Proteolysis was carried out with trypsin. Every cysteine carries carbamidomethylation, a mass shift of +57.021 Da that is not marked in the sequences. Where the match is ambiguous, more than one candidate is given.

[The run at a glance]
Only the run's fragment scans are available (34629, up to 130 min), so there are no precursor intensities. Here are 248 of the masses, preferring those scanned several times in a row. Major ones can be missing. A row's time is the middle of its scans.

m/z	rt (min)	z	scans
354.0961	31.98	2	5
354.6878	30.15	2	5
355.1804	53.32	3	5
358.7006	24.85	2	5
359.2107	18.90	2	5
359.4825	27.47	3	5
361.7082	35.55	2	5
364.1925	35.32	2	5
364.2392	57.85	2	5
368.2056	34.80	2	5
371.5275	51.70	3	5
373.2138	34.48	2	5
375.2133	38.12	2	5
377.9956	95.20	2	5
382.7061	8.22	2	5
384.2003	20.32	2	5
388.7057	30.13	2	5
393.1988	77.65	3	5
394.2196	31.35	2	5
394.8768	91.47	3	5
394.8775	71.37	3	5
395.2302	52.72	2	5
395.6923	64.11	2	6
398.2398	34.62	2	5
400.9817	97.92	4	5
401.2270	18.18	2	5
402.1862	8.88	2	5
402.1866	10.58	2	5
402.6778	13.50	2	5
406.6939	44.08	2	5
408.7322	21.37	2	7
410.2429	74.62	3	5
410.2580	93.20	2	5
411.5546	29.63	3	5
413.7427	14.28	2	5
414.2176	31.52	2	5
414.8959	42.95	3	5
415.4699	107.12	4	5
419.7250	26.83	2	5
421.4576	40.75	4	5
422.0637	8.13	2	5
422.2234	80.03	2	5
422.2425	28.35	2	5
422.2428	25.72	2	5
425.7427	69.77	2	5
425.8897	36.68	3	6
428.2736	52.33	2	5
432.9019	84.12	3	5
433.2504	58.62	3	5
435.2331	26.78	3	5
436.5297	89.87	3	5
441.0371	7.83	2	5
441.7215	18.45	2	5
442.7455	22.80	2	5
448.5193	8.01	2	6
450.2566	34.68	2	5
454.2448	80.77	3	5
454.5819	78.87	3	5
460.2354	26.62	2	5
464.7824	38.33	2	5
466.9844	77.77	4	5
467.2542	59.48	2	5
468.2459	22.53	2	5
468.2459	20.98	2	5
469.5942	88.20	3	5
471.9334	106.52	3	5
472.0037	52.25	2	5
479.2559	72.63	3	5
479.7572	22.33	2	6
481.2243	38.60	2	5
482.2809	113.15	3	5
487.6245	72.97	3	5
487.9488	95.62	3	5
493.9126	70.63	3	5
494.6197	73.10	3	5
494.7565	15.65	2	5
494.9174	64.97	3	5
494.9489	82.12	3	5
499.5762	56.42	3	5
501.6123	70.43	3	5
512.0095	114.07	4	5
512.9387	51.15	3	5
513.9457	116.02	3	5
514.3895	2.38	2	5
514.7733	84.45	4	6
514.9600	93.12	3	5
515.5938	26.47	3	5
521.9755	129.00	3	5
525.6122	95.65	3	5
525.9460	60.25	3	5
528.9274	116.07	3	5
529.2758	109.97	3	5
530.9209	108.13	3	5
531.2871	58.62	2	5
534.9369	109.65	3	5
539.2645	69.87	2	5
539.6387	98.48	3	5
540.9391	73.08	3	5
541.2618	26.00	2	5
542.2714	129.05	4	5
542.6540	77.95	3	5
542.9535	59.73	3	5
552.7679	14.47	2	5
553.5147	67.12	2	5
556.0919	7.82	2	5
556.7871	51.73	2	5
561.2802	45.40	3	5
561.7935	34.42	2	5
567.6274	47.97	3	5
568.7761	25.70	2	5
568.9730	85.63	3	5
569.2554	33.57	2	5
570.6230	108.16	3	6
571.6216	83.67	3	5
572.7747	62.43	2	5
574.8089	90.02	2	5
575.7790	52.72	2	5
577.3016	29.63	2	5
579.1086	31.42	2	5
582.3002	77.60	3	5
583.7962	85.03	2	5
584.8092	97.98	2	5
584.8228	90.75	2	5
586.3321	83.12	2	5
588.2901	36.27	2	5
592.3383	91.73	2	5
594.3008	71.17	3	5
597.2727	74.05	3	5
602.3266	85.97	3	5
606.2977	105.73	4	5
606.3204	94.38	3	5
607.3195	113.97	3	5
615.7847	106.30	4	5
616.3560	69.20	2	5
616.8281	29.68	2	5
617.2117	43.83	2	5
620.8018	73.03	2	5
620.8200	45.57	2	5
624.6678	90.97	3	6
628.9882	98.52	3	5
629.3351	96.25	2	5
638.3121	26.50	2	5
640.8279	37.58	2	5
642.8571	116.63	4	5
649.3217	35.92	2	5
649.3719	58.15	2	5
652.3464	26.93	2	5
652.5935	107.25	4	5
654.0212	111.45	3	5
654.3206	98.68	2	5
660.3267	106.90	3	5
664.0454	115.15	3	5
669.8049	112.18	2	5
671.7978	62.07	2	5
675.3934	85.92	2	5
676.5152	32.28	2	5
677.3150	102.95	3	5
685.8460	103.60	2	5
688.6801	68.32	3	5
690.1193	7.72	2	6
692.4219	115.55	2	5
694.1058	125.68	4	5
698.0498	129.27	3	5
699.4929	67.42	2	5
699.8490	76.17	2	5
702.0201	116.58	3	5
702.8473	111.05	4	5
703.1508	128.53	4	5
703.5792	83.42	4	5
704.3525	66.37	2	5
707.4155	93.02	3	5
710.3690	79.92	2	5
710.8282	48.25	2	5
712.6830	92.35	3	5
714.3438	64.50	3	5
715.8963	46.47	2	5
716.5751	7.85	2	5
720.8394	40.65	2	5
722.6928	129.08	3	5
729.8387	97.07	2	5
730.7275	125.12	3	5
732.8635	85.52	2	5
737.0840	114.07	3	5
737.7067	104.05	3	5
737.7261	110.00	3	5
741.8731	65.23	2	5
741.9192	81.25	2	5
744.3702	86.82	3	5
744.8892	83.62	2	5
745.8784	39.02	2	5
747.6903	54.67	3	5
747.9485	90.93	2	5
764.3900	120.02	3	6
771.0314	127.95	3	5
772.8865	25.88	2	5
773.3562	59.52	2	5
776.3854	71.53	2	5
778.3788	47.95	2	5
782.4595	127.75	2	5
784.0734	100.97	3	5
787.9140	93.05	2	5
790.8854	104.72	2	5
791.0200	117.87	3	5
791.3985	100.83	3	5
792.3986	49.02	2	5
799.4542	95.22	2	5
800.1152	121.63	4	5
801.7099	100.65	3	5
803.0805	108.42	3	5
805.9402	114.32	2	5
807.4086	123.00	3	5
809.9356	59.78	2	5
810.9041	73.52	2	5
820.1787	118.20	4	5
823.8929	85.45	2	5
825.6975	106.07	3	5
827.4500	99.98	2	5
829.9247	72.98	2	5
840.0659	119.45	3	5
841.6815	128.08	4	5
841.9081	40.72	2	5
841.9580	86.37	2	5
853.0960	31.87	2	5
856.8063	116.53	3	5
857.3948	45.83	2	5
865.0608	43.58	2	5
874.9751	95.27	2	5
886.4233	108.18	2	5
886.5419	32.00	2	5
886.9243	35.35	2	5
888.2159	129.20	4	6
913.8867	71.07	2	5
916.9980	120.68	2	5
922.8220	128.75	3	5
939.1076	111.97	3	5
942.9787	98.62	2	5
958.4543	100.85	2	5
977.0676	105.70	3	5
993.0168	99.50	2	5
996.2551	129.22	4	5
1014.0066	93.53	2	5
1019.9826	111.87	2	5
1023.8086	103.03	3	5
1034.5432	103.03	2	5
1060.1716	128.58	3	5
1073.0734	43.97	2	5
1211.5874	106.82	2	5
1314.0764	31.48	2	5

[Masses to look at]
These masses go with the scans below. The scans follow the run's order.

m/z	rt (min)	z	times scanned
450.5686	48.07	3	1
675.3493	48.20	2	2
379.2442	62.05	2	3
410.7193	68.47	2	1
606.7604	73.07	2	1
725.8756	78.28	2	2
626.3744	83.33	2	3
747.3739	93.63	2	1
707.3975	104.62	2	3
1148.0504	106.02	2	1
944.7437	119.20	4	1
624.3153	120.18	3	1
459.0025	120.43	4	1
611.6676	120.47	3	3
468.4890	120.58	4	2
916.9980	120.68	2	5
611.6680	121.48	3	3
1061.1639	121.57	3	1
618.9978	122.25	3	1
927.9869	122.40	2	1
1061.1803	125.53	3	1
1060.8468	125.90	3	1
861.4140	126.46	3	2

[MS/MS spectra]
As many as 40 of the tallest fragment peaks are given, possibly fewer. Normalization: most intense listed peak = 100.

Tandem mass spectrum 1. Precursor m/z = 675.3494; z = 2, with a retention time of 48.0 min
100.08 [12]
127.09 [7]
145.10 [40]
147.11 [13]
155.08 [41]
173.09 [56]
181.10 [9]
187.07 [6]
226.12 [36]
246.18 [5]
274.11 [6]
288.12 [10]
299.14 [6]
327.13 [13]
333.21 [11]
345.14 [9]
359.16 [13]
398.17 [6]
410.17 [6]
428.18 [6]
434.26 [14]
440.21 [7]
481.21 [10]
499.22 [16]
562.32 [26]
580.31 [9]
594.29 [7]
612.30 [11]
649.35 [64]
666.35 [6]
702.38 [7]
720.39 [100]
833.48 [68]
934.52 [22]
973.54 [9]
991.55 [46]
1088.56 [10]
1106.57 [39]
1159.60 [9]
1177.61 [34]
Proposed sequence: ATADGTLASGATSVK - 99%
Annotated peaks: 145.10 (a2+); 147.11 (y1+); 155.08 (b2-H2O+); 173.09 (b2+); 187.07 (internal AD); 226.12 (b3-H2O+); 246.18 (y2+); 274.11 (internal DGT); 288.12 (internal TAD); 333.21 (y3+); 345.14 (internal TADG); 359.16 (b4+); 398.17 (b5-H2O+); 434.26 (y4+); 499.22 (b6-H2O+); 562.32 (y6+); 580.31 (y13-H2O++); 612.30 (b7-H2O+); 649.35 (y7+); 666.35 (precursor-H2O++); 702.38 (y8-H2O+); 720.39 (y8+); 833.48 (y9+); 934.52 (y10+); 973.54 (y11-H2O+); 991.55 (y11+); 1088.56 (y12-H2O+); 1106.57 (y12+); 1159.60 (y13-H2O+); 1177.61 (y13+)

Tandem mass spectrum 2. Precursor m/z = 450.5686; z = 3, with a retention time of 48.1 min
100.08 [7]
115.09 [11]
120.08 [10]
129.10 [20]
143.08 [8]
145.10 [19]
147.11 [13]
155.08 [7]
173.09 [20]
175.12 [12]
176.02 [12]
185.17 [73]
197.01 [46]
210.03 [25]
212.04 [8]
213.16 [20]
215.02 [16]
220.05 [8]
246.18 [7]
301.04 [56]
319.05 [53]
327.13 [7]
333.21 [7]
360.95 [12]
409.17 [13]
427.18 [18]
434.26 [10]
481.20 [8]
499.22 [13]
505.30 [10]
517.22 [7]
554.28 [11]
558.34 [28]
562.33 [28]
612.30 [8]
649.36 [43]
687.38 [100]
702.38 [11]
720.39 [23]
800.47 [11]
Same neutral mass as scan 1, in a different charge state and at about the same time. The peaks in common include that scan's b2+, y1+, y2+, y3+, y4+, y6+, y7+ and y8+.
Proposed sequence: ATADGTLASGATSVK - 99%
Annotated peaks: 129.10 (y1-H2O+); 145.10 (a2+); 147.11 (y1+); 155.08 (b2-H2O+); 173.09 (b2+); 246.18 (y2+); 333.21 (y3+); 434.26 (y4+); 499.22 (b6-H2O+); 505.30 (y5+); 517.22 (b6+); 562.33 (y6+); 612.30 (b7-H2O+); 649.36 (y7+); 702.38 (y8-H2O+); 720.39 (y8+)

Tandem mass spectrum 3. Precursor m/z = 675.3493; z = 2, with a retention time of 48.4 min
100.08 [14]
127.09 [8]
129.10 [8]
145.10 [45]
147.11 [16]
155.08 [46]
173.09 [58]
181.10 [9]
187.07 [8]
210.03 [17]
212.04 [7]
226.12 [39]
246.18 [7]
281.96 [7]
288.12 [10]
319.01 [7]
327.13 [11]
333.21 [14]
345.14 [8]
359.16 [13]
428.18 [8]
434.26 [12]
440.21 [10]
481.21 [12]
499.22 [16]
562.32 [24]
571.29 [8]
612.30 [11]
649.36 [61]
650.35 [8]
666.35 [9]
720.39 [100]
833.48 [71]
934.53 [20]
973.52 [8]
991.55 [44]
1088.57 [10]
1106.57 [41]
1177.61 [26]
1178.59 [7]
Same neutral mass as scan 2, in a different charge state and at about the same time. The peaks in common include that scan's b2+, y1+, y2+, y3+, y4+, y6+, y7+ and y8+.
Proposed sequence: ATADGTLASGATSVK - 99%
Annotated peaks: 129.10 (y1-H2O+); 145.10 (a2+); 147.11 (y1+); 155.08 (b2-H2O+); 173.09 (b2+); 187.07 (internal AD); 226.12 (b3-H2O+); 246.18 (y2+); 288.12 (internal TAD); 333.21 (y3+); 345.14 (internal TADG); 359.16 (b4+); 434.26 (y4+); 499.22 (b6-H2O+); 562.32 (y6+); 612.30 (b7-H2O+); 649.36 (y7+); 666.35 (precursor-H2O++); 720.39 (y8+); 833.48 (y9+); 934.53 (y10+); 991.55 (y11+); 1088.57 (y12-H2O+); 1106.57 (y12+); 1177.61 (y13+)

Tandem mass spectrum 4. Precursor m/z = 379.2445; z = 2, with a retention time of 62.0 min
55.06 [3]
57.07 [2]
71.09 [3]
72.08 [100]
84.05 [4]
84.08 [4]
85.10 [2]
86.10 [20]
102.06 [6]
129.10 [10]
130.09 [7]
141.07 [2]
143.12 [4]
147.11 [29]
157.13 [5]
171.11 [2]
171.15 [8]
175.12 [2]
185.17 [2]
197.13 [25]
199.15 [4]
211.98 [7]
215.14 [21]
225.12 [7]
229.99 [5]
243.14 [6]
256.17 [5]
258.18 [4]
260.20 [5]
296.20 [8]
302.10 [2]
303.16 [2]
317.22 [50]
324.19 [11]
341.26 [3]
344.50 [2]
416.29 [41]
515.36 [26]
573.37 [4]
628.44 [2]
Proposed sequence: ELVVGLK - 99%
Annotated peaks: 72.08 (Imm-V); 84.05 (Imm-E-H2O); 84.08 (Imm-K-NH3); 86.10 (Imm-L/I); 102.06 (a1+); 129.10 (y1-H2O+); 130.09 (y1-NH3+); 143.12 (internal GL-CO); 147.11 (y1+); 171.11 (internal GL); 171.15 (internal VV-CO); 199.15 (internal VV); 215.14 (a2+); 225.12 (b2-H2O+); 243.14 (b2+); 256.17 (internal VVG); 258.18 (y5++); 260.20 (y2+); 317.22 (y3+); 324.19 (b3-H2O+); 416.29 (y4+); 515.36 (y5+); 628.44 (y6+)

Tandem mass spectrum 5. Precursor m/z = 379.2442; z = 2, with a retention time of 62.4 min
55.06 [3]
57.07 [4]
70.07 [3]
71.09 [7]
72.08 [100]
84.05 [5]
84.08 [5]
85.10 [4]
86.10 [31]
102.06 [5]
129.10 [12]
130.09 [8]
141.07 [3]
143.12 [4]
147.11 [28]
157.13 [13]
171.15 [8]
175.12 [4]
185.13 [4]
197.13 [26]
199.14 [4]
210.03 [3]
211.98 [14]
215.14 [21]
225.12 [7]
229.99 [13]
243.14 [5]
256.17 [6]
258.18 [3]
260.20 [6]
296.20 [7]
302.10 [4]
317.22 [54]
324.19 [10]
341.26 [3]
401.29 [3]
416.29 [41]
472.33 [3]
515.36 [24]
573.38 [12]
Same precursor as scan 4 and at about the same time. The peaks in common include that scan's b2+, y1+, y2+, y3+, y4+, y5+ and y5++.
Proposed sequence: ELVVGLK - 99%
Annotated peaks: 72.08 (Imm-V); 84.05 (Imm-E-H2O); 84.08 (Imm-K-NH3); 86.10 (Imm-L/I); 102.06 (a1+); 129.10 (y1-H2O+); 130.09 (y1-NH3+); 147.11 (y1+); 171.15 (internal VV-CO); 199.14 (internal VV); 215.14 (a2+); 225.12 (b2-H2O+); 243.14 (b2+); 256.17 (internal VVG); 258.18 (y5++); 260.20 (y2+); 317.22 (y3+); 324.19 (b3-H2O+); 416.29 (y4+); 515.36 (y5+)

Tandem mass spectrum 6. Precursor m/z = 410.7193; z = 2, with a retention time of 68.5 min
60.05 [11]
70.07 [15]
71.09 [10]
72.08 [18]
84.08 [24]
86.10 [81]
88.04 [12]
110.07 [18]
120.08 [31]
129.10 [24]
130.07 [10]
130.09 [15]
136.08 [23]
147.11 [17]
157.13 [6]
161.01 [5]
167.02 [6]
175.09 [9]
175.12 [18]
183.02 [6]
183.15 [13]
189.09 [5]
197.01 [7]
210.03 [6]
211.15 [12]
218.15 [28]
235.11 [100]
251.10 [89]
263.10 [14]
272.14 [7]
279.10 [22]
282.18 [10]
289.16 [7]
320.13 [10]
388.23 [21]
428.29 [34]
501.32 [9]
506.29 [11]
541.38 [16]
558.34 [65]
Proposed sequence: DFGLVNR - 99%
Annotated peaks: 72.08 (Imm-V); 86.10 (Imm-L/I); 88.04 (a1+); 120.08 (Imm-F); 175.12 (y1+); 235.11 (a2+); 263.10 (b2+); 272.14 (y2-NH3+); 289.16 (y2+); 320.13 (b3+); 388.23 (y3+); 501.32 (y4+); 558.34 (y5+)

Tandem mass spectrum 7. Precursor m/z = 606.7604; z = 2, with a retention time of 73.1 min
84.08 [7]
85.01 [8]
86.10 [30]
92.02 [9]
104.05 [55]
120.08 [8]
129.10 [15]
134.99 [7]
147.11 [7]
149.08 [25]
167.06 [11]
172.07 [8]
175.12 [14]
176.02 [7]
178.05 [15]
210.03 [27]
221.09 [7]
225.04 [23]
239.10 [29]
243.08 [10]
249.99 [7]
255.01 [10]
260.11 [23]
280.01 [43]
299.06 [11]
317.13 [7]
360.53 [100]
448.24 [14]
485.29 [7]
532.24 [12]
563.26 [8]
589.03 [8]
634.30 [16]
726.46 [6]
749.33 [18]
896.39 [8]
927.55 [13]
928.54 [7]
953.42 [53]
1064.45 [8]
Proposed sequence: MQGFDADICR - 99%
Annotated peaks: 86.10 (Imm-L/I); 104.05 (Imm-M); 120.08 (Imm-F); 175.12 (y1+); 243.08 (b2-NH3+); 260.11 (b2+); 317.13 (b3+); 448.24 (y3+); 532.24 (y9-H2O++); 563.26 (y4+); 634.30 (y5+); 749.33 (y6+); 953.42 (y8+); 1064.45 (y9-NH3+)

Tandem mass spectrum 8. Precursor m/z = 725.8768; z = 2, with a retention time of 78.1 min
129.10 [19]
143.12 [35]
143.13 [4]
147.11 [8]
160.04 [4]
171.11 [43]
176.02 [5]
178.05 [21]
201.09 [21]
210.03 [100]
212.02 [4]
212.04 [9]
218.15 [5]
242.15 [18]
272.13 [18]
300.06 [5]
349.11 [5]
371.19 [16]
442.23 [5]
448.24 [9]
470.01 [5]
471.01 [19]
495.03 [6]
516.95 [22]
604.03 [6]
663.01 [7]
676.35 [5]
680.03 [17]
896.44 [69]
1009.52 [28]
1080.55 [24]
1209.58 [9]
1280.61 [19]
Proposed sequence: AVAEALGYEVTEAK - 99%
Annotated peaks: 129.10 (y1-H2O+); 143.12 (a2+); 147.11 (y1+); 171.11 (b2+); 201.09 (internal AE); 218.15 (y2+); 242.15 (b3+); 272.13 (internal AEA); 371.19 (b4+); 442.23 (b5+); 448.24 (y4+); 676.35 (y6+); 896.44 (y8+); 1009.52 (y9+); 1080.55 (y10+); 1209.58 (y11+)

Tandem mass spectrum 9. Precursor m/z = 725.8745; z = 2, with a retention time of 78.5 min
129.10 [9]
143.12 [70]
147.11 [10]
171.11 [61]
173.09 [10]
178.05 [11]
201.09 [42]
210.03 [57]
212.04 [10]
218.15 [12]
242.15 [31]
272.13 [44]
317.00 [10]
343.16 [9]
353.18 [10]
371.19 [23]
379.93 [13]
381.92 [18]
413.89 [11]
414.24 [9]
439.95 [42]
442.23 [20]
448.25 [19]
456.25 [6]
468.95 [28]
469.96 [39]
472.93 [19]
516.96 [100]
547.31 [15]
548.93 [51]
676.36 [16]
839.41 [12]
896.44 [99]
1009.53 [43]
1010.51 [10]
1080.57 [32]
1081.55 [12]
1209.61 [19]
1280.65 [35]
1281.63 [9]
Same precursor as scan 8 and at about the same time. Recurring here: scan 8's y1+, y2+, y4+, y6+, y8+, y9+, y10+ and y11+.
Proposed sequence: AVAEALGYEVTEAK - 99%
Annotated peaks: 129.10 (y1-H2O+); 143.12 (a2+); 147.11 (y1+); 171.11 (b2+); 173.09 (internal AE-CO); 201.09 (internal AE); 218.15 (y2+); 242.15 (b3+); 272.13 (internal AEA); 353.18 (b4-H2O+); 371.19 (b4+); 414.24 (a5+); 442.23 (b5+); 448.25 (y4+); 547.31 (y5+); 676.36 (y6+); 896.44 (y8+); 1009.53 (y9+); 1080.57 (y10+); 1209.61 (y11+); 1280.65 (y12+)

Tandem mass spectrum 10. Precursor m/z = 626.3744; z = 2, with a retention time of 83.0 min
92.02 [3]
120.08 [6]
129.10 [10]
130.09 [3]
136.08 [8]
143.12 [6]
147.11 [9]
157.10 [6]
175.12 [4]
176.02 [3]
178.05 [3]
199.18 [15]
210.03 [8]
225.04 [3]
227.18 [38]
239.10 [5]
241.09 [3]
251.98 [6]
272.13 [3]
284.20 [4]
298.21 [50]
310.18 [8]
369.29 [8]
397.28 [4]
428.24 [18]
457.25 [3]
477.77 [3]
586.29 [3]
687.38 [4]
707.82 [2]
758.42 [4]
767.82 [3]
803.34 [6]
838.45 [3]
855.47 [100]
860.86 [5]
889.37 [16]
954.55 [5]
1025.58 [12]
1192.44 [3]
Proposed sequence: LLAVPAGENVLR - 99%
Annotated peaks: 175.12 (y1+); 199.18 (a2+); 227.18 (b2+); 284.20 (internal LAV); 298.21 (b3+); 369.29 (a4+); 397.28 (b4+); 428.24 (y8++); 477.77 (y9++); 687.38 (y6+); 758.42 (y7+); 838.45 (y8-NH3+); 855.47 (y8+); 954.55 (y9+); 1025.58 (y10+)

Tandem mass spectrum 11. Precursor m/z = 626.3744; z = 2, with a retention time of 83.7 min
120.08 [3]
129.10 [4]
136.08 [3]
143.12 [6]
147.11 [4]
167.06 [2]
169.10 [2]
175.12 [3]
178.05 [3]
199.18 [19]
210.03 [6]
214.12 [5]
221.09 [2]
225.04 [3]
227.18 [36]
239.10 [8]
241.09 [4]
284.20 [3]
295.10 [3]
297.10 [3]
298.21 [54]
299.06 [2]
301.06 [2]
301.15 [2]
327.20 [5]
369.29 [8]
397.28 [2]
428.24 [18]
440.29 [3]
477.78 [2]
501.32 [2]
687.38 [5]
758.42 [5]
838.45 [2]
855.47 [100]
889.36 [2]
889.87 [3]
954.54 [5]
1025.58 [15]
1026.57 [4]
Same precursor as scan 10. The peaks in common include that scan's y1+, y6+, y7+, y8+, y8++, y9+, y9++ and y10+.
Proposed sequence: LLAVPAGENVLR - 99%
Annotated peaks: 169.10 (internal PA); 175.12 (y1+); 199.18 (a2+); 214.12 (internal NV); 227.18 (b2+); 284.20 (internal LAV); 298.21 (b3+); 327.20 (internal NVL); 369.29 (a4+); 397.28 (b4+); 428.24 (y8++); 477.78 (y9++); 501.32 (y4+); 687.38 (y6+); 758.42 (y7+); 838.45 (y8-NH3+); 855.47 (y8+); 954.54 (y9+); 1025.58 (y10+)

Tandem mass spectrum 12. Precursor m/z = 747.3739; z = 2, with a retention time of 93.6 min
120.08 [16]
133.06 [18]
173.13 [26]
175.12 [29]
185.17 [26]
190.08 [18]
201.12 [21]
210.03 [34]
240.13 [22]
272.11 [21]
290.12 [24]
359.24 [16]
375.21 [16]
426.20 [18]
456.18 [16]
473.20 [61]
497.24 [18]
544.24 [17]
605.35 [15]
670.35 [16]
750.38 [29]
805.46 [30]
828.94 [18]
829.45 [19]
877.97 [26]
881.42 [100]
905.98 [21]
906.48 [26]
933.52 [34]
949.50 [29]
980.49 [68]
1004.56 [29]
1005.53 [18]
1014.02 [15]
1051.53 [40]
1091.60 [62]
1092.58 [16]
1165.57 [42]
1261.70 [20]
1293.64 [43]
Proposed sequence: VTGANAVMFEDLAR - 99%
Annotated peaks: 120.08 (Imm-F); 173.13 (a2+); 175.12 (y1+); 201.12 (b2+); 240.13 (b3-H2O+); 359.24 (y3+); 426.20 (b5-NH3+); 497.24 (b6-NH3+); 750.38 (y6+); 881.42 (y7+); 980.49 (y8+); 1051.53 (y9+); 1165.57 (y10+); 1293.64 (y12+)
Probable second peptide in the scan: MTGLSAQTVSVIMR, charge 2, m/z 747.40; its peaks: 290.12 (b3+); 605.35 (y5+); 805.46 (y7+); 933.52 (y8+); 1004.56 (y9+); 1091.60 (y10+); 1261.70 (y12+)

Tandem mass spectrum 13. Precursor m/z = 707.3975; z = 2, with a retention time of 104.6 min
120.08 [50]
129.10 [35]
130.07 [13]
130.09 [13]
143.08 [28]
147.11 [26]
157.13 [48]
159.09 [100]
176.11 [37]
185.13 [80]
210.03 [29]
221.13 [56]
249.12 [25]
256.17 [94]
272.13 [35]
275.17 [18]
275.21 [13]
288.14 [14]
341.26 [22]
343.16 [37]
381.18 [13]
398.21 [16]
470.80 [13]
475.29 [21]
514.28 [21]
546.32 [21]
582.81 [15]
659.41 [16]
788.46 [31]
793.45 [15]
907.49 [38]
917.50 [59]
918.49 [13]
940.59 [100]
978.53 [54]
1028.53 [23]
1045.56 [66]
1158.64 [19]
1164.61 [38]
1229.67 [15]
Proposed sequence: LAAIQEELASLGAK - 90%
Annotated peaks: 129.10 (y1-H2O+); 130.09 (y1-NH3+); 143.08 (internal AA); 147.11 (y1+); 157.13 (a2+); 185.13 (b2+); 256.17 (b3+); 275.17 (y3+); 475.29 (y5+); 514.28 (y10-H2O++); 546.32 (y6+); 659.41 (y7+); 788.46 (y8+); 917.50 (y9+); 1028.53 (y10-NH3+); 1045.56 (y10+); 1158.64 (y11+); 1229.67 (y12+)

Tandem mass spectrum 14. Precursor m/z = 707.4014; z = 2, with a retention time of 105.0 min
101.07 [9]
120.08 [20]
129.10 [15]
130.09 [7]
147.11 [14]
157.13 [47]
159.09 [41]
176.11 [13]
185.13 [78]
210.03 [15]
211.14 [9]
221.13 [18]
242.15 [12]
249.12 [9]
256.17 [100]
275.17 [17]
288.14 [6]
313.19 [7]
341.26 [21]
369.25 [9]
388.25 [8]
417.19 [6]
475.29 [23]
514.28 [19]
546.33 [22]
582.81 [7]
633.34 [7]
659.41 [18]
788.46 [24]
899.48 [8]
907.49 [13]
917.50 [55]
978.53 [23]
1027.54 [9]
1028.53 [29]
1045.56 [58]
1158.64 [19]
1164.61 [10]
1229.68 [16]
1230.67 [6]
Same precursor as scan 13 and at about the same time. Recurring here: that scan's y5+, y6+, y7+, y8+, y9+, y10+, y11+ and y12+.
Proposed sequence: LAAIQEELASLGAK - 99%
Annotated peaks: 101.07 (Imm-Q); 129.10 (y1-H2O+); 130.09 (y1-NH3+); 147.11 (y1+); 157.13 (a2+); 185.13 (b2+); 242.15 (internal IQ); 256.17 (b3+); 275.17 (y3+); 313.19 (internal AIQ); 341.26 (a4+); 369.25 (b4+); 388.25 (y4+); 475.29 (y5+); 514.28 (y10-H2O++); 546.33 (y6+); 659.41 (y7+); 788.46 (y8+); 899.48 (y9-H2O+); 917.50 (y9+); 1027.54 (y10-H2O+); 1028.53 (y10-NH3+); 1045.56 (y10+); 1158.64 (y11+); 1229.68 (y12+)

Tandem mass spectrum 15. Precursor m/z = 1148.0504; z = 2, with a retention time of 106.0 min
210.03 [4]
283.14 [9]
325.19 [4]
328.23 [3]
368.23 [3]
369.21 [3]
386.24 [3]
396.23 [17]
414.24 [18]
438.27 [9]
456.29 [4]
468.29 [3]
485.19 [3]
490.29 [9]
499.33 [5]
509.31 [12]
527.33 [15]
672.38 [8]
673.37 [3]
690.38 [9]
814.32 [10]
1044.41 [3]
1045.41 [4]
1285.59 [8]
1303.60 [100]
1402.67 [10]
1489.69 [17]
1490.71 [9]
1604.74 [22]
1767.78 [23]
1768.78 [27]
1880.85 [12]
Proposed sequence: AGATLLYDSVPEEEEAETELK at M+1 - 90%
Annotated peaks: 283.14 (b4-H2O+); 328.23 (internal TLL); 386.24 (a5+); 396.23 (b5-H2O+); 414.24 (b5+); 485.19 (internal PEEE); 490.29 (y4+); 509.31 (b6-H2O+); 527.33 (b6+); 672.38 (b7-H2O+); 690.38 (b7+); 1285.59 (y11-H2O+); 1303.60 (y11+); 1402.67 (y12+); 1489.69 (y13+); 1604.74 (b15+); 1767.78 (y15+); 1768.78 (y15+ M+1); 1880.85 (y16+)

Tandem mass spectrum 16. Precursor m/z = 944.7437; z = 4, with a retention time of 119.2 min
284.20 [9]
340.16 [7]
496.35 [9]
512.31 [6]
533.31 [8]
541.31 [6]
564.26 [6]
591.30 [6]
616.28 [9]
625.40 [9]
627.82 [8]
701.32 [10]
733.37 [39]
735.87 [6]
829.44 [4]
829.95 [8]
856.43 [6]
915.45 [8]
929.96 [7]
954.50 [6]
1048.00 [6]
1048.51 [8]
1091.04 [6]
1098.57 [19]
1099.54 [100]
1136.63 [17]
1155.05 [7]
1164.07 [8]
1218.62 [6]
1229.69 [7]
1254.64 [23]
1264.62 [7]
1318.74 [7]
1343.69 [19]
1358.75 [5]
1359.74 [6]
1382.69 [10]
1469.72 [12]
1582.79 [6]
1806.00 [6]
Proposed sequence: IIGLVEPTGQGAISLEPGGQFELSGAPLETIHQTCR - 90%
Annotated peaks: 284.20 (b3+); 340.16 (internal PGGQ); 496.35 (b5+); 564.26 (y4+); 616.28 (internal PGGQFE); 625.40 (b6+); 627.82 (y10++); 701.32 (y5+); 733.37 (y20+++); 856.43 (y15++); 915.45 (y7+); 929.96 (y16++); 1091.04 (y20-NH3++); 1099.54 (y20++); 1136.63 (b12+); 1155.05 (y21-H2O++); 1164.07 (y21++); 1254.64 (y10+); 1318.74 (b14-H2O+); 1382.69 (y12+); 1469.72 (y13+)

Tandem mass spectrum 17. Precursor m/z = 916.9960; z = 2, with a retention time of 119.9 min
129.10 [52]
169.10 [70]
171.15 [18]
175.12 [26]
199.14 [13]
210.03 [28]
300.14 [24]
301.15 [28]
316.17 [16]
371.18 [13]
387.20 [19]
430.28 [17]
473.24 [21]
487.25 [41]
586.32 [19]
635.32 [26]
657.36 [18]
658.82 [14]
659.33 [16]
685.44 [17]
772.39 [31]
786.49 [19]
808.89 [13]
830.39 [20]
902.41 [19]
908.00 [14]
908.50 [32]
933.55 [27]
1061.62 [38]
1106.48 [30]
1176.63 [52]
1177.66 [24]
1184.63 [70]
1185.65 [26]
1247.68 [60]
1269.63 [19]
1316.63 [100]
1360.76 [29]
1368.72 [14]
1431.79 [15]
Proposed sequence: KGDTALADQFTAAIAAIR - 99%
Annotated peaks: 169.10 (b2-NH3+); 175.12 (y1+); 301.15 (b3+); 430.28 (y4+); 473.24 (b5+); 586.32 (b6+); 657.36 (b7+); 685.44 (y7+); 772.39 (b8+); 786.49 (y8+); 908.00 (precursor-H2O++); 908.50 (precursor-NH3++); 933.55 (y9+); 1061.62 (y10+); 1176.63 (y11+); 1247.68 (y12+); 1360.76 (y13+); 1431.79 (y14+)

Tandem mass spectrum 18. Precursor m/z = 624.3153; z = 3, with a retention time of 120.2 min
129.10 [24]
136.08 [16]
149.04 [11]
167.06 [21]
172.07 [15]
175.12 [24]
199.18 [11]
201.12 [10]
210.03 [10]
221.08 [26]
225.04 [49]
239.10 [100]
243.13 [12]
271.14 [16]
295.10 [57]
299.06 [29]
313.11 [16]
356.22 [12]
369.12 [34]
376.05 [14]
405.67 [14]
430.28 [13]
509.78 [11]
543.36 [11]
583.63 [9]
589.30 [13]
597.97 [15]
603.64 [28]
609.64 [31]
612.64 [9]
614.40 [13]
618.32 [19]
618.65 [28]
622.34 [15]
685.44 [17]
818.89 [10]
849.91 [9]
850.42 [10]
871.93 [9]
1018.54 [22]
Proposed sequence: KGDTALADQFTAAIAAIR and a calcium ion in place of two protons (+37.947 Da), position not fixed by the fragments - 40%
Annotated peaks: 175.12 (y1+); 405.67 (b8++); 430.28 (y4+); 543.36 (y5+); 614.40 (y6+); 618.32 (precursor-H2O+++); 618.65 (precursor-NH3+++); 685.44 (y7+); 871.93 (y17++)

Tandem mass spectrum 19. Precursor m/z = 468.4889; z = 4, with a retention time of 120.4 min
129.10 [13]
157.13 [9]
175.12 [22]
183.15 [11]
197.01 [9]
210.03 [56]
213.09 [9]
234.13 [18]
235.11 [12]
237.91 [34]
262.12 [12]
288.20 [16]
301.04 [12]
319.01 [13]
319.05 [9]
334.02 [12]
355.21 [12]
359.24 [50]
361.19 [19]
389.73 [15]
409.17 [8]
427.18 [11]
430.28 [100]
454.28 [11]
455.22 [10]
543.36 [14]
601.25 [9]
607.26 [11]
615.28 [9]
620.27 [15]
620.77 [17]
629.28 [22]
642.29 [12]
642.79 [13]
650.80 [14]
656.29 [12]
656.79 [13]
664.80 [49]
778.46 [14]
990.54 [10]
Proposed sequence: KGDTALADQFTAAIAAIR plus a calcium ion in place of two protons (+37.947 Da), site not determined - 40%
Annotated peaks: 175.12 (y1+); 288.20 (y2+); 359.24 (y3+); 430.28 (y4+); 543.36 (y5+); 620.27 (b12-H2O++); 620.77 (b12-NH3++); 629.28 (b12++); 656.29 (b13-NH3++); 656.79 (b13-NH3++ M+1); 664.80 (b13++)

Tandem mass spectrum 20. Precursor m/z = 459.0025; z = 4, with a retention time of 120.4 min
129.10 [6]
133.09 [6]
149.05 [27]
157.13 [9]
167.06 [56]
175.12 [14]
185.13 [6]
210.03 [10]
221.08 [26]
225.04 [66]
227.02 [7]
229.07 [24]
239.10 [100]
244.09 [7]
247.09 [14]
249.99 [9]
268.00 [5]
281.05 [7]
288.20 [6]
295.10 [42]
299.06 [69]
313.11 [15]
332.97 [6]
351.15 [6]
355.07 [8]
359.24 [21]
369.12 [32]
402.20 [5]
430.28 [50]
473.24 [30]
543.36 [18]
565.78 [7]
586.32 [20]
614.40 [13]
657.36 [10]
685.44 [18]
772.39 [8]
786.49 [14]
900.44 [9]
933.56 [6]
Same neutral mass as scan 17, in a different charge state. Recurring here: that scan's b6+, b7+, b8+, y1+, y4+, y7+, y8+ and y9+.
Proposed sequence: KGDTALADQFTAAIAAIR - 99%
Annotated peaks: 175.12 (y1+); 288.20 (y2+); 359.24 (y3+); 402.20 (b4+); 430.28 (y4+); 473.24 (b5+); 543.36 (y5+); 565.78 (b11-H2O++); 586.32 (b6+); 614.40 (y6+); 657.36 (b7+); 685.44 (y7+); 772.39 (b8+); 786.49 (y8+); 900.44 (b9+); 933.56 (y9+)

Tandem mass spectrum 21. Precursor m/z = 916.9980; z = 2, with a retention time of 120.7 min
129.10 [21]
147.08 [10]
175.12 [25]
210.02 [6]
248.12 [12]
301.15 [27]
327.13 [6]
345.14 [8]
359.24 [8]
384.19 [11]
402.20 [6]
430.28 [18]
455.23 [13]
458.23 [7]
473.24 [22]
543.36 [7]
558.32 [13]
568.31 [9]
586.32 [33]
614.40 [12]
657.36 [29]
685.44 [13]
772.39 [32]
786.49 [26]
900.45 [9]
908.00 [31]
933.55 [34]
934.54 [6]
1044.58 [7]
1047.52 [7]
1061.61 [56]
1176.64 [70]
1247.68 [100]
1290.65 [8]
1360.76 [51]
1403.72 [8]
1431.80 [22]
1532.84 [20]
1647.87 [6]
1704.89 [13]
The same neutral mass as scan 20, at another charge and at about the same time. The peaks in common include that scan's y1+, y3+, y4+, y5+, y6+, y7+, y8+ and y9+.
Proposed sequence: KGDTALADQFTAAIAAIR - 99%
Annotated peaks: 175.12 (y1+); 301.15 (b3+); 345.14 (internal GDTA); 359.24 (y3+); 384.19 (b4-H2O+); 402.20 (b4+); 430.28 (y4+); 455.23 (b5-H2O+); 473.24 (b5+); 543.36 (y5+); 558.32 (a6+); 568.31 (b6-H2O+); 586.32 (b6+); 614.40 (y6+); 657.36 (b7+); 685.44 (y7+); 772.39 (b8+); 786.49 (y8+); 900.45 (b9+); 908.00 (precursor-H2O++); 933.55 (y9+); 1044.58 (y10-NH3+); 1047.52 (b10+); 1061.61 (y10+); 1176.64 (y11+); 1247.68 (y12+); 1290.65 (b13+); 1360.76 (y13+); 1403.72 (b14+); 1431.80 (y14+); 1532.84 (y15+); 1647.87 (y16+); 1704.89 (y17+)

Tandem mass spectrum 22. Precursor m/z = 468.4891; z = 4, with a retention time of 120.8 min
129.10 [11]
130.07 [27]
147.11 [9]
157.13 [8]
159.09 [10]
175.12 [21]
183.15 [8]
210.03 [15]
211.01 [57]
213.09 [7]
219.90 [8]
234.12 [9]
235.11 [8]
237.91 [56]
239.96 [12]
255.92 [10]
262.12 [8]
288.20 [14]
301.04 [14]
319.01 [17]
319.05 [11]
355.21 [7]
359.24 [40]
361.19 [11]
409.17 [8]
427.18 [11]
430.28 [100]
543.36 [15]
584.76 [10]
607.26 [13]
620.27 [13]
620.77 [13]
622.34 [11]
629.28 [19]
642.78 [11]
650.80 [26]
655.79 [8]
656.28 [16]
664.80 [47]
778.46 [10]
Proposed sequence: KGDTALADQFTAAIAAIR with a calcium ion in place of two protons (+37.947 Da); the site is not settled - 40%
Annotated peaks: 175.12 (y1+); 288.20 (y2+); 359.24 (y3+); 430.28 (y4+); 543.36 (y5+); 584.76 (b11-H2O++); 620.27 (b12-H2O++); 620.77 (b12-NH3++); 629.28 (b12++); 655.79 (b13-H2O++); 656.28 (b13-NH3++); 664.80 (b13++)

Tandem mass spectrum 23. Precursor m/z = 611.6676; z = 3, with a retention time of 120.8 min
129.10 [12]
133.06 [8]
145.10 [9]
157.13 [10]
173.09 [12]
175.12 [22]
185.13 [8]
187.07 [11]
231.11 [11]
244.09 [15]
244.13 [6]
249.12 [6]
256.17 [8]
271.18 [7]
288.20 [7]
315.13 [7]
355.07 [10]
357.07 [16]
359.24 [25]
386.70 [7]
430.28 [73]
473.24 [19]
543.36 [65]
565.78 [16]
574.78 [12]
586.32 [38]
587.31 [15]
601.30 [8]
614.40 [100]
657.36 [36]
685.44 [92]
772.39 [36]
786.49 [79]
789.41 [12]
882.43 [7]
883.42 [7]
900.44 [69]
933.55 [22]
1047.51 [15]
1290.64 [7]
Same neutral mass as scan 20, in a different charge state and at about the same time. The peaks in common include scan 20's y2+, y3+, y4+, y5+, y6+, y7+, y8+ and y9+.
Proposed sequence: KGDTALADQFTAAIAAIR - 99%
Annotated peaks: 145.10 (internal TA-CO); 157.13 (internal AL-CO); 173.09 (internal TA); 175.12 (y1+); 185.13 (internal AL); 187.07 (internal AD); 231.11 (internal FT-H2O); 244.09 (internal DQ); 244.13 (internal TAA); 249.12 (internal FT); 256.17 (internal ALA); 271.18 (y2-NH3+); 288.20 (y2+); 315.13 (internal ADQ); 359.24 (y3+); 386.70 (b8++); 430.28 (y4+); 473.24 (b5+); 543.36 (y5+); 565.78 (b11-H2O++); 574.78 (b11++); 586.32 (b6+); 601.30 (b12-H2O++); 614.40 (y6+); 657.36 (b7+); 685.44 (y7+); 772.39 (b8+); 786.49 (y8+); 882.43 (b9-H2O+); 883.42 (b9-NH3+); 900.44 (b9+); 933.55 (y9+); 1047.51 (b10+); 1290.64 (b13+)

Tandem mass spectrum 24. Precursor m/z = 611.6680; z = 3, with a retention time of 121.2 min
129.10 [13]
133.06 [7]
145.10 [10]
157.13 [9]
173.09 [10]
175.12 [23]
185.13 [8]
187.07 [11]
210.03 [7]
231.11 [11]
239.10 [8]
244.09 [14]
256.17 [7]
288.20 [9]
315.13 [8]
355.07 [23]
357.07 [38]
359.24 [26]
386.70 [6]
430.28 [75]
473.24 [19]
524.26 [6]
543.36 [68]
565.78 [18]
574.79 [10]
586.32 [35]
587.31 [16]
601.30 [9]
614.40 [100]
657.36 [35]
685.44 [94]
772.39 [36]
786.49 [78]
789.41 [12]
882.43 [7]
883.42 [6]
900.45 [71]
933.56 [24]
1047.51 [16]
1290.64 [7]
Same neutral mass as scan 21, at another charge and at about the same time. The peaks in common include scan 21's y1+, y3+, y4+, y5+, y6+, y7+, y8+ and y9+.
Proposed sequence: KGDTALADQFTAAIAAIR - 99%
Annotated peaks: 145.10 (internal TA-CO); 157.13 (internal AL-CO); 173.09 (internal TA); 175.12 (y1+); 185.13 (internal AL); 187.07 (internal AD); 244.09 (internal DQ); 256.17 (internal ALA); 288.20 (y2+); 315.13 (internal ADQ); 359.24 (y3+); 386.70 (b8++); 430.28 (y4+); 473.24 (b5+); 524.26 (b10++); 543.36 (y5+); 565.78 (b11-H2O++); 574.79 (b11++); 586.32 (b6+); 601.30 (b12-H2O++); 614.40 (y6+); 657.36 (b7+); 685.44 (y7+); 772.39 (b8+); 786.49 (y8+); 882.43 (b9-H2O+); 883.42 (b9-NH3+); 900.45 (b9+); 933.56 (y9+); 1047.51 (b10+); 1290.64 (b13+)

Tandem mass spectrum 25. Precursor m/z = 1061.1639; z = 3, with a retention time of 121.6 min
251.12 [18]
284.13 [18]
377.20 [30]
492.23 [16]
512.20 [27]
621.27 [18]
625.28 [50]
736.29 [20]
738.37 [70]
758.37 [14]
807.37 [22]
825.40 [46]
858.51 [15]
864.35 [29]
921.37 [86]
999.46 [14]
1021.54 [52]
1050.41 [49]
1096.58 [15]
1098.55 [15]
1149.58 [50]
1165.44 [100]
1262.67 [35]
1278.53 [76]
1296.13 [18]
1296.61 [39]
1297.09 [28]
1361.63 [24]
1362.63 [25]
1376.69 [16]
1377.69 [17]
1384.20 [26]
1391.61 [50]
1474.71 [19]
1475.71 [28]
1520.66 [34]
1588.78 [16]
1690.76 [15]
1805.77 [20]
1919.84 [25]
Proposed sequence: VCHDIISPVGAINN(+0.98)GLELLDEGGADEDAMR - 85%; alternatively VCHDIISPVGAIN(+0.98)NGLELLDEGGADEDAMR - 15%
Annotated peaks for the first candidate: 377.20 (y3+); 492.23 (y4+); 512.20 (b4+); 621.27 (y5+); 625.28 (b5+); 736.29 (y6+); 738.37 (b6+); 807.37 (b7-H2O+); 825.40 (b7+); 864.35 (y8+); 921.37 (y9+); 1050.41 (y10+); 1149.58 (b11+); 1165.44 (y11+); 1262.67 (b12+); 1278.53 (y12+); 1376.69 (b13+); 1377.69 (b13+ M+1); 1391.61 (y13+); 1474.71 (b14-NH3+); 1475.71 (b14-NH3+ M+1); 1520.66 (y14+); 1690.76 (y16+); 1805.77 (y17+); 1919.84 (y18+)

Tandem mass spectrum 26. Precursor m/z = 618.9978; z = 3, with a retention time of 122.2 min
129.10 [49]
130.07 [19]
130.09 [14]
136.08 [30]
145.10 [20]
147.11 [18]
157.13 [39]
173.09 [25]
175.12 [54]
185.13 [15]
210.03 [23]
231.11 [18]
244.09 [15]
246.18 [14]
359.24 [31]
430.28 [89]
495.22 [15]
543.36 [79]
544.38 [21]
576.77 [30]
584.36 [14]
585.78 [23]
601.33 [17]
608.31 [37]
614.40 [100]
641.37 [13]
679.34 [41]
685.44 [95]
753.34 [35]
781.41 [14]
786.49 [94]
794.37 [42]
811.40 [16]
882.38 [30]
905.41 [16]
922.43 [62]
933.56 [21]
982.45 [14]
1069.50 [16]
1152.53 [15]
Against scan 24, the neutral mass is about 21.99 Da heavier. Shared peaks include that scan's y1+, y3+, y4+, y5+, y6+, y7+, y8+ and y9+. Moved by the same mass: scan 24's b5+ to 495.22, b6+ to 608.31, b7+ to 679.34, b8+ to 794.37, b9+ to 922.43.
Proposed sequence: KGDTALADQFTAAIAAIR, carrying a sodium ion in place of a proton (+21.982 Da) at an undetermined site - 90%
Annotated peaks: 145.10 (internal TA-CO); 157.13 (internal AL-CO); 173.09 (internal TA); 175.12 (y1+); 185.13 (internal AL); 244.09 (internal DQ); 359.24 (y3+); 430.28 (y4+); 495.22 (b5+); 543.36 (y5+); 576.77 (b11-H2O++); 585.78 (b11++); 608.31 (b6+); 614.40 (y6+); 679.34 (b7+); 685.44 (y7+); 786.49 (y8+); 794.37 (b8+); 905.41 (b9-NH3+); 922.43 (b9+); 933.56 (y9+); 1069.50 (b10+); 1152.53 (b11-H2O+)

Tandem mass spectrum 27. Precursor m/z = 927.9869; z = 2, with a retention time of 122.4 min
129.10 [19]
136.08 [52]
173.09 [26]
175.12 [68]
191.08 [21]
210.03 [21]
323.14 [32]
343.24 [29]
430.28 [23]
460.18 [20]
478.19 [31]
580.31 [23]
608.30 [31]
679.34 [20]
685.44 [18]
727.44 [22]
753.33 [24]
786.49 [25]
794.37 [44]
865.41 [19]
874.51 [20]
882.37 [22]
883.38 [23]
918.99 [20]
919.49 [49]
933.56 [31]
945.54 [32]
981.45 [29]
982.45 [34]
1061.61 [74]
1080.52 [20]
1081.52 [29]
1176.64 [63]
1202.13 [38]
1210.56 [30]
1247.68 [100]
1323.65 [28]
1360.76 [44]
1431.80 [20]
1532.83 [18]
The same neutral mass as scan 26, in a different charge state and at about the same time. Recurring here: scan 26's b6+, b7+, b8+, y1+, y4+, y7+, y8+ and y9+.
Proposed sequence: KGDTALADQFTAAIAAIR plus a sodium ion in place of a proton (+21.982 Da), site not determined - 90%
Annotated peaks: 173.09 (internal TA); 175.12 (y1+); 323.14 (b3+); 430.28 (y4+); 478.19 (b5-NH3+); 580.31 (y11-NH3++); 608.30 (b6+); 679.34 (b7+); 685.44 (y7+); 786.49 (y8+); 794.37 (b8+); 918.99 (precursor-H2O++); 919.49 (precursor-NH3++); 933.56 (y9+); 1061.61 (y10+); 1176.64 (y11+); 1247.68 (y12+); 1360.76 (y13+); 1431.80 (y14+); 1532.83 (y15+)

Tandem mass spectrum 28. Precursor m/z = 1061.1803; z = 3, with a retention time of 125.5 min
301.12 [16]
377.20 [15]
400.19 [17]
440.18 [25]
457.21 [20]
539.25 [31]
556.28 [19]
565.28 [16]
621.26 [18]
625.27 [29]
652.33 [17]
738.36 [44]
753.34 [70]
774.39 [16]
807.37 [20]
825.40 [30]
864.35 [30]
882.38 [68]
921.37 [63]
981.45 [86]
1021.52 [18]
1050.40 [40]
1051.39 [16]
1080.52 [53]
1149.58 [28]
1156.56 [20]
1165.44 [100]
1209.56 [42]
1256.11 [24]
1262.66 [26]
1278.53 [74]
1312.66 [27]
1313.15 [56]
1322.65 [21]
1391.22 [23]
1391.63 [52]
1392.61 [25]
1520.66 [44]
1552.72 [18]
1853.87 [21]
Proposed sequence: VCHDIISPVGAINNGLELLDEGGADEDAMR at M+1 - 90%
Annotated peaks: 301.12 (internal GGAD); 377.20 (y3+); 621.26 (y5+); 625.27 (b5+); 738.36 (b6+); 774.39 (b15++); 807.37 (b7-H2O+); 825.40 (b7+); 864.35 (y8+); 921.37 (y9+); 1021.52 (b9+); 1050.40 (y10+); 1080.52 (y21++); 1149.58 (b11+); 1165.44 (y11+); 1262.66 (b12+); 1278.53 (y12+); 1391.63 (y13+); 1520.66 (y14+)

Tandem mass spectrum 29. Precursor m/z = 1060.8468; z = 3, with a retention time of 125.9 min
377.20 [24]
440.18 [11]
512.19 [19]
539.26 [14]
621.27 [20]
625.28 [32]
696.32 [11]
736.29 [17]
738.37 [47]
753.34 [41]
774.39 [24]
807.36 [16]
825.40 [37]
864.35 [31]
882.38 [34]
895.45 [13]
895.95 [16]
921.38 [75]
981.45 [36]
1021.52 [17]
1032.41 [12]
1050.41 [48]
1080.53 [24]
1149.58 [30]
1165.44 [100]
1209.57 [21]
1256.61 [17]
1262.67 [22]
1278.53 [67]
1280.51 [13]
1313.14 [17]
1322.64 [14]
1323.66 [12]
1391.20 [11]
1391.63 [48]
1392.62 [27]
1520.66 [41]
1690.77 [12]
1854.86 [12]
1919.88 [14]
Against scan 25, the neutral mass is about 0.95 Da lighter. Recurring here: scan 25's y8+, y9+, y10+, y11+, y12+, y13+, y14+ and y16+.
Proposed sequence: VCHDIISPVGAINNGLELLDEGGADEDAMR - 90%
Annotated peaks: 377.20 (y3+); 512.19 (b4+); 621.27 (y5+); 625.28 (b5+); 696.32 (y13++); 736.29 (y6+); 738.37 (b6+); 774.39 (b15++); 825.40 (b7+); 864.35 (y8+); 895.45 (b17++); 895.95 (b17++ M+1); 921.38 (y9+); 1021.52 (b9+); 1032.41 (y10-H2O+); 1050.41 (y10+); 1149.58 (b11+); 1165.44 (y11+); 1262.67 (b12+); 1278.53 (y12+); 1391.63 (y13+); 1520.66 (y14+); 1690.77 (y16+)

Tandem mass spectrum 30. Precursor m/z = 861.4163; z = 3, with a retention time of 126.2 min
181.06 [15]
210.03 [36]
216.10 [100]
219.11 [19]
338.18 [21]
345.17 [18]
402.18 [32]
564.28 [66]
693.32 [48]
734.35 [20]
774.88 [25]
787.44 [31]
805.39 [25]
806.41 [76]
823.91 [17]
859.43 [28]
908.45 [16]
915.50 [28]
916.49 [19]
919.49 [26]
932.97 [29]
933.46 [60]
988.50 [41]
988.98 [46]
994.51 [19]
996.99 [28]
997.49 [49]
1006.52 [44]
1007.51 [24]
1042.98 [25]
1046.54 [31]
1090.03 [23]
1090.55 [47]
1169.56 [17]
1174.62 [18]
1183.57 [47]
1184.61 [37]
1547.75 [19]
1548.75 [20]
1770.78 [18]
Proposed sequence: SQWWQFAVEDEKMQGELEALR at M+2 - 98%
Annotated peaks: 216.10 (b2+); 402.18 (b3+); 787.44 (y7+); 823.91 (y14++); 859.43 (y15++); 915.50 (y8+); 932.97 (y16++); 933.46 (y16++ M+1); 996.99 (y17++); 997.49 (y17++ M+1); 1046.54 (y9+); 1090.03 (y18++); 1090.55 (y18++ M+1); 1547.75 (y13+); 1548.75 (y13+ M+1)

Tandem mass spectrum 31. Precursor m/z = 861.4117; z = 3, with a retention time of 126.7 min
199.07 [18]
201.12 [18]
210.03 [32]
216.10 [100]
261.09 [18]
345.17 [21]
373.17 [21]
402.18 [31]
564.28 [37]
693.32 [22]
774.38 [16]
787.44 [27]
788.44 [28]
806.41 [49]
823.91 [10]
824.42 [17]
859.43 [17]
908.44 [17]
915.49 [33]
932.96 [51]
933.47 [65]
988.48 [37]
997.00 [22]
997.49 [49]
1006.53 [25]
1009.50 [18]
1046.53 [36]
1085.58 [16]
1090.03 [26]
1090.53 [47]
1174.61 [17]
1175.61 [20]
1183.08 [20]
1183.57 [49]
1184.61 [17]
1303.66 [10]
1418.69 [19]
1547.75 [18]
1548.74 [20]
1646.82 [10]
Proposed sequence: SQWWQFAVEDEKMQGELEALR at M+2 - 90%; alternatively SQWWQ(+0.98)FAVEDEKMQGELEALR at M+1 - 5%
Annotated peaks for the first candidate: 199.07 (b2-NH3+); 216.10 (b2+); 345.17 (internal WW-CO); 373.17 (internal WW); 402.18 (b3+); 774.38 (y13++); 787.44 (y7+); 788.44 (y7+ M+1); 823.91 (y14++); 824.42 (y14++ M+1); 859.43 (y15++); 915.49 (y8+); 932.96 (y16++); 933.47 (y16++ M+1); 988.48 (y17-NH3++); 997.00 (y17++); 997.49 (y17++ M+1); 1046.53 (y9+); 1090.03 (y18++); 1090.53 (y18++ M+1); 1174.61 (y10+); 1175.61 (y10+ M+1); 1183.08 (y19++); 1303.66 (y11+); 1418.69 (y12+); 1547.75 (y13+); 1548.74 (y13+ M+1); 1646.82 (y14+)

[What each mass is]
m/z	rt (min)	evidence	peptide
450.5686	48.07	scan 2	ATADGTLASGATSVK
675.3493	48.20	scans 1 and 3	ATADGTLASGATSVK
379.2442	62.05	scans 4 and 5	ELVVGLK
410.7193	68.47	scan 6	DFGLVNR
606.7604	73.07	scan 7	MQGFDADICR
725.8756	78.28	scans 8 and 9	AVAEALGYEVTEAK
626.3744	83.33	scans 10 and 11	LLAVPAGENVLR
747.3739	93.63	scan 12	VTGANAVMFEDLAR
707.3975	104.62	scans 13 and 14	LAAIQEELASLGAK
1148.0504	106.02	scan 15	AGATLLYDSVPEEEEAETELK at M+1
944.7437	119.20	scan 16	IIGLVEPTGQGAISLEPGGQFELSGAPLETIHQTCR
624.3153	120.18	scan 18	KGDTALADQFTAAIAAIR with a calcium ion in place of two protons (+37.947 Da); the site is not settled (only a guess)
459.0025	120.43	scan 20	KGDTALADQFTAAIAAIR
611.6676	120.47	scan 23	KGDTALADQFTAAIAAIR
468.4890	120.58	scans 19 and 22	KGDTALADQFTAAIAAIR plus a calcium ion in place of two protons (+37.947 Da), site not determined (only a guess)
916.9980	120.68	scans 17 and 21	KGDTALADQFTAAIAAIR
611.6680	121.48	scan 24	KGDTALADQFTAAIAAIR
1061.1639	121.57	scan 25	VCHDIISPVGAINN(+0.98)GLELLDEGGADEDAMR (site uncertain)
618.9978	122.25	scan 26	KGDTALADQFTAAIAAIR plus a sodium ion in place of a proton (+21.982 Da), site not determined
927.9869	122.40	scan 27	KGDTALADQFTAAIAAIR, carrying a sodium ion in place of a proton (+21.982 Da) at an undetermined site
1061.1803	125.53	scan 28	VCHDIISPVGAINNGLELLDEGGADEDAMR at M+1
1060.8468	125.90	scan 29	VCHDIISPVGAINNGLELLDEGGADEDAMR
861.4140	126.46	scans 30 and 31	SQWWQFAVEDEKMQGELEALR at M+2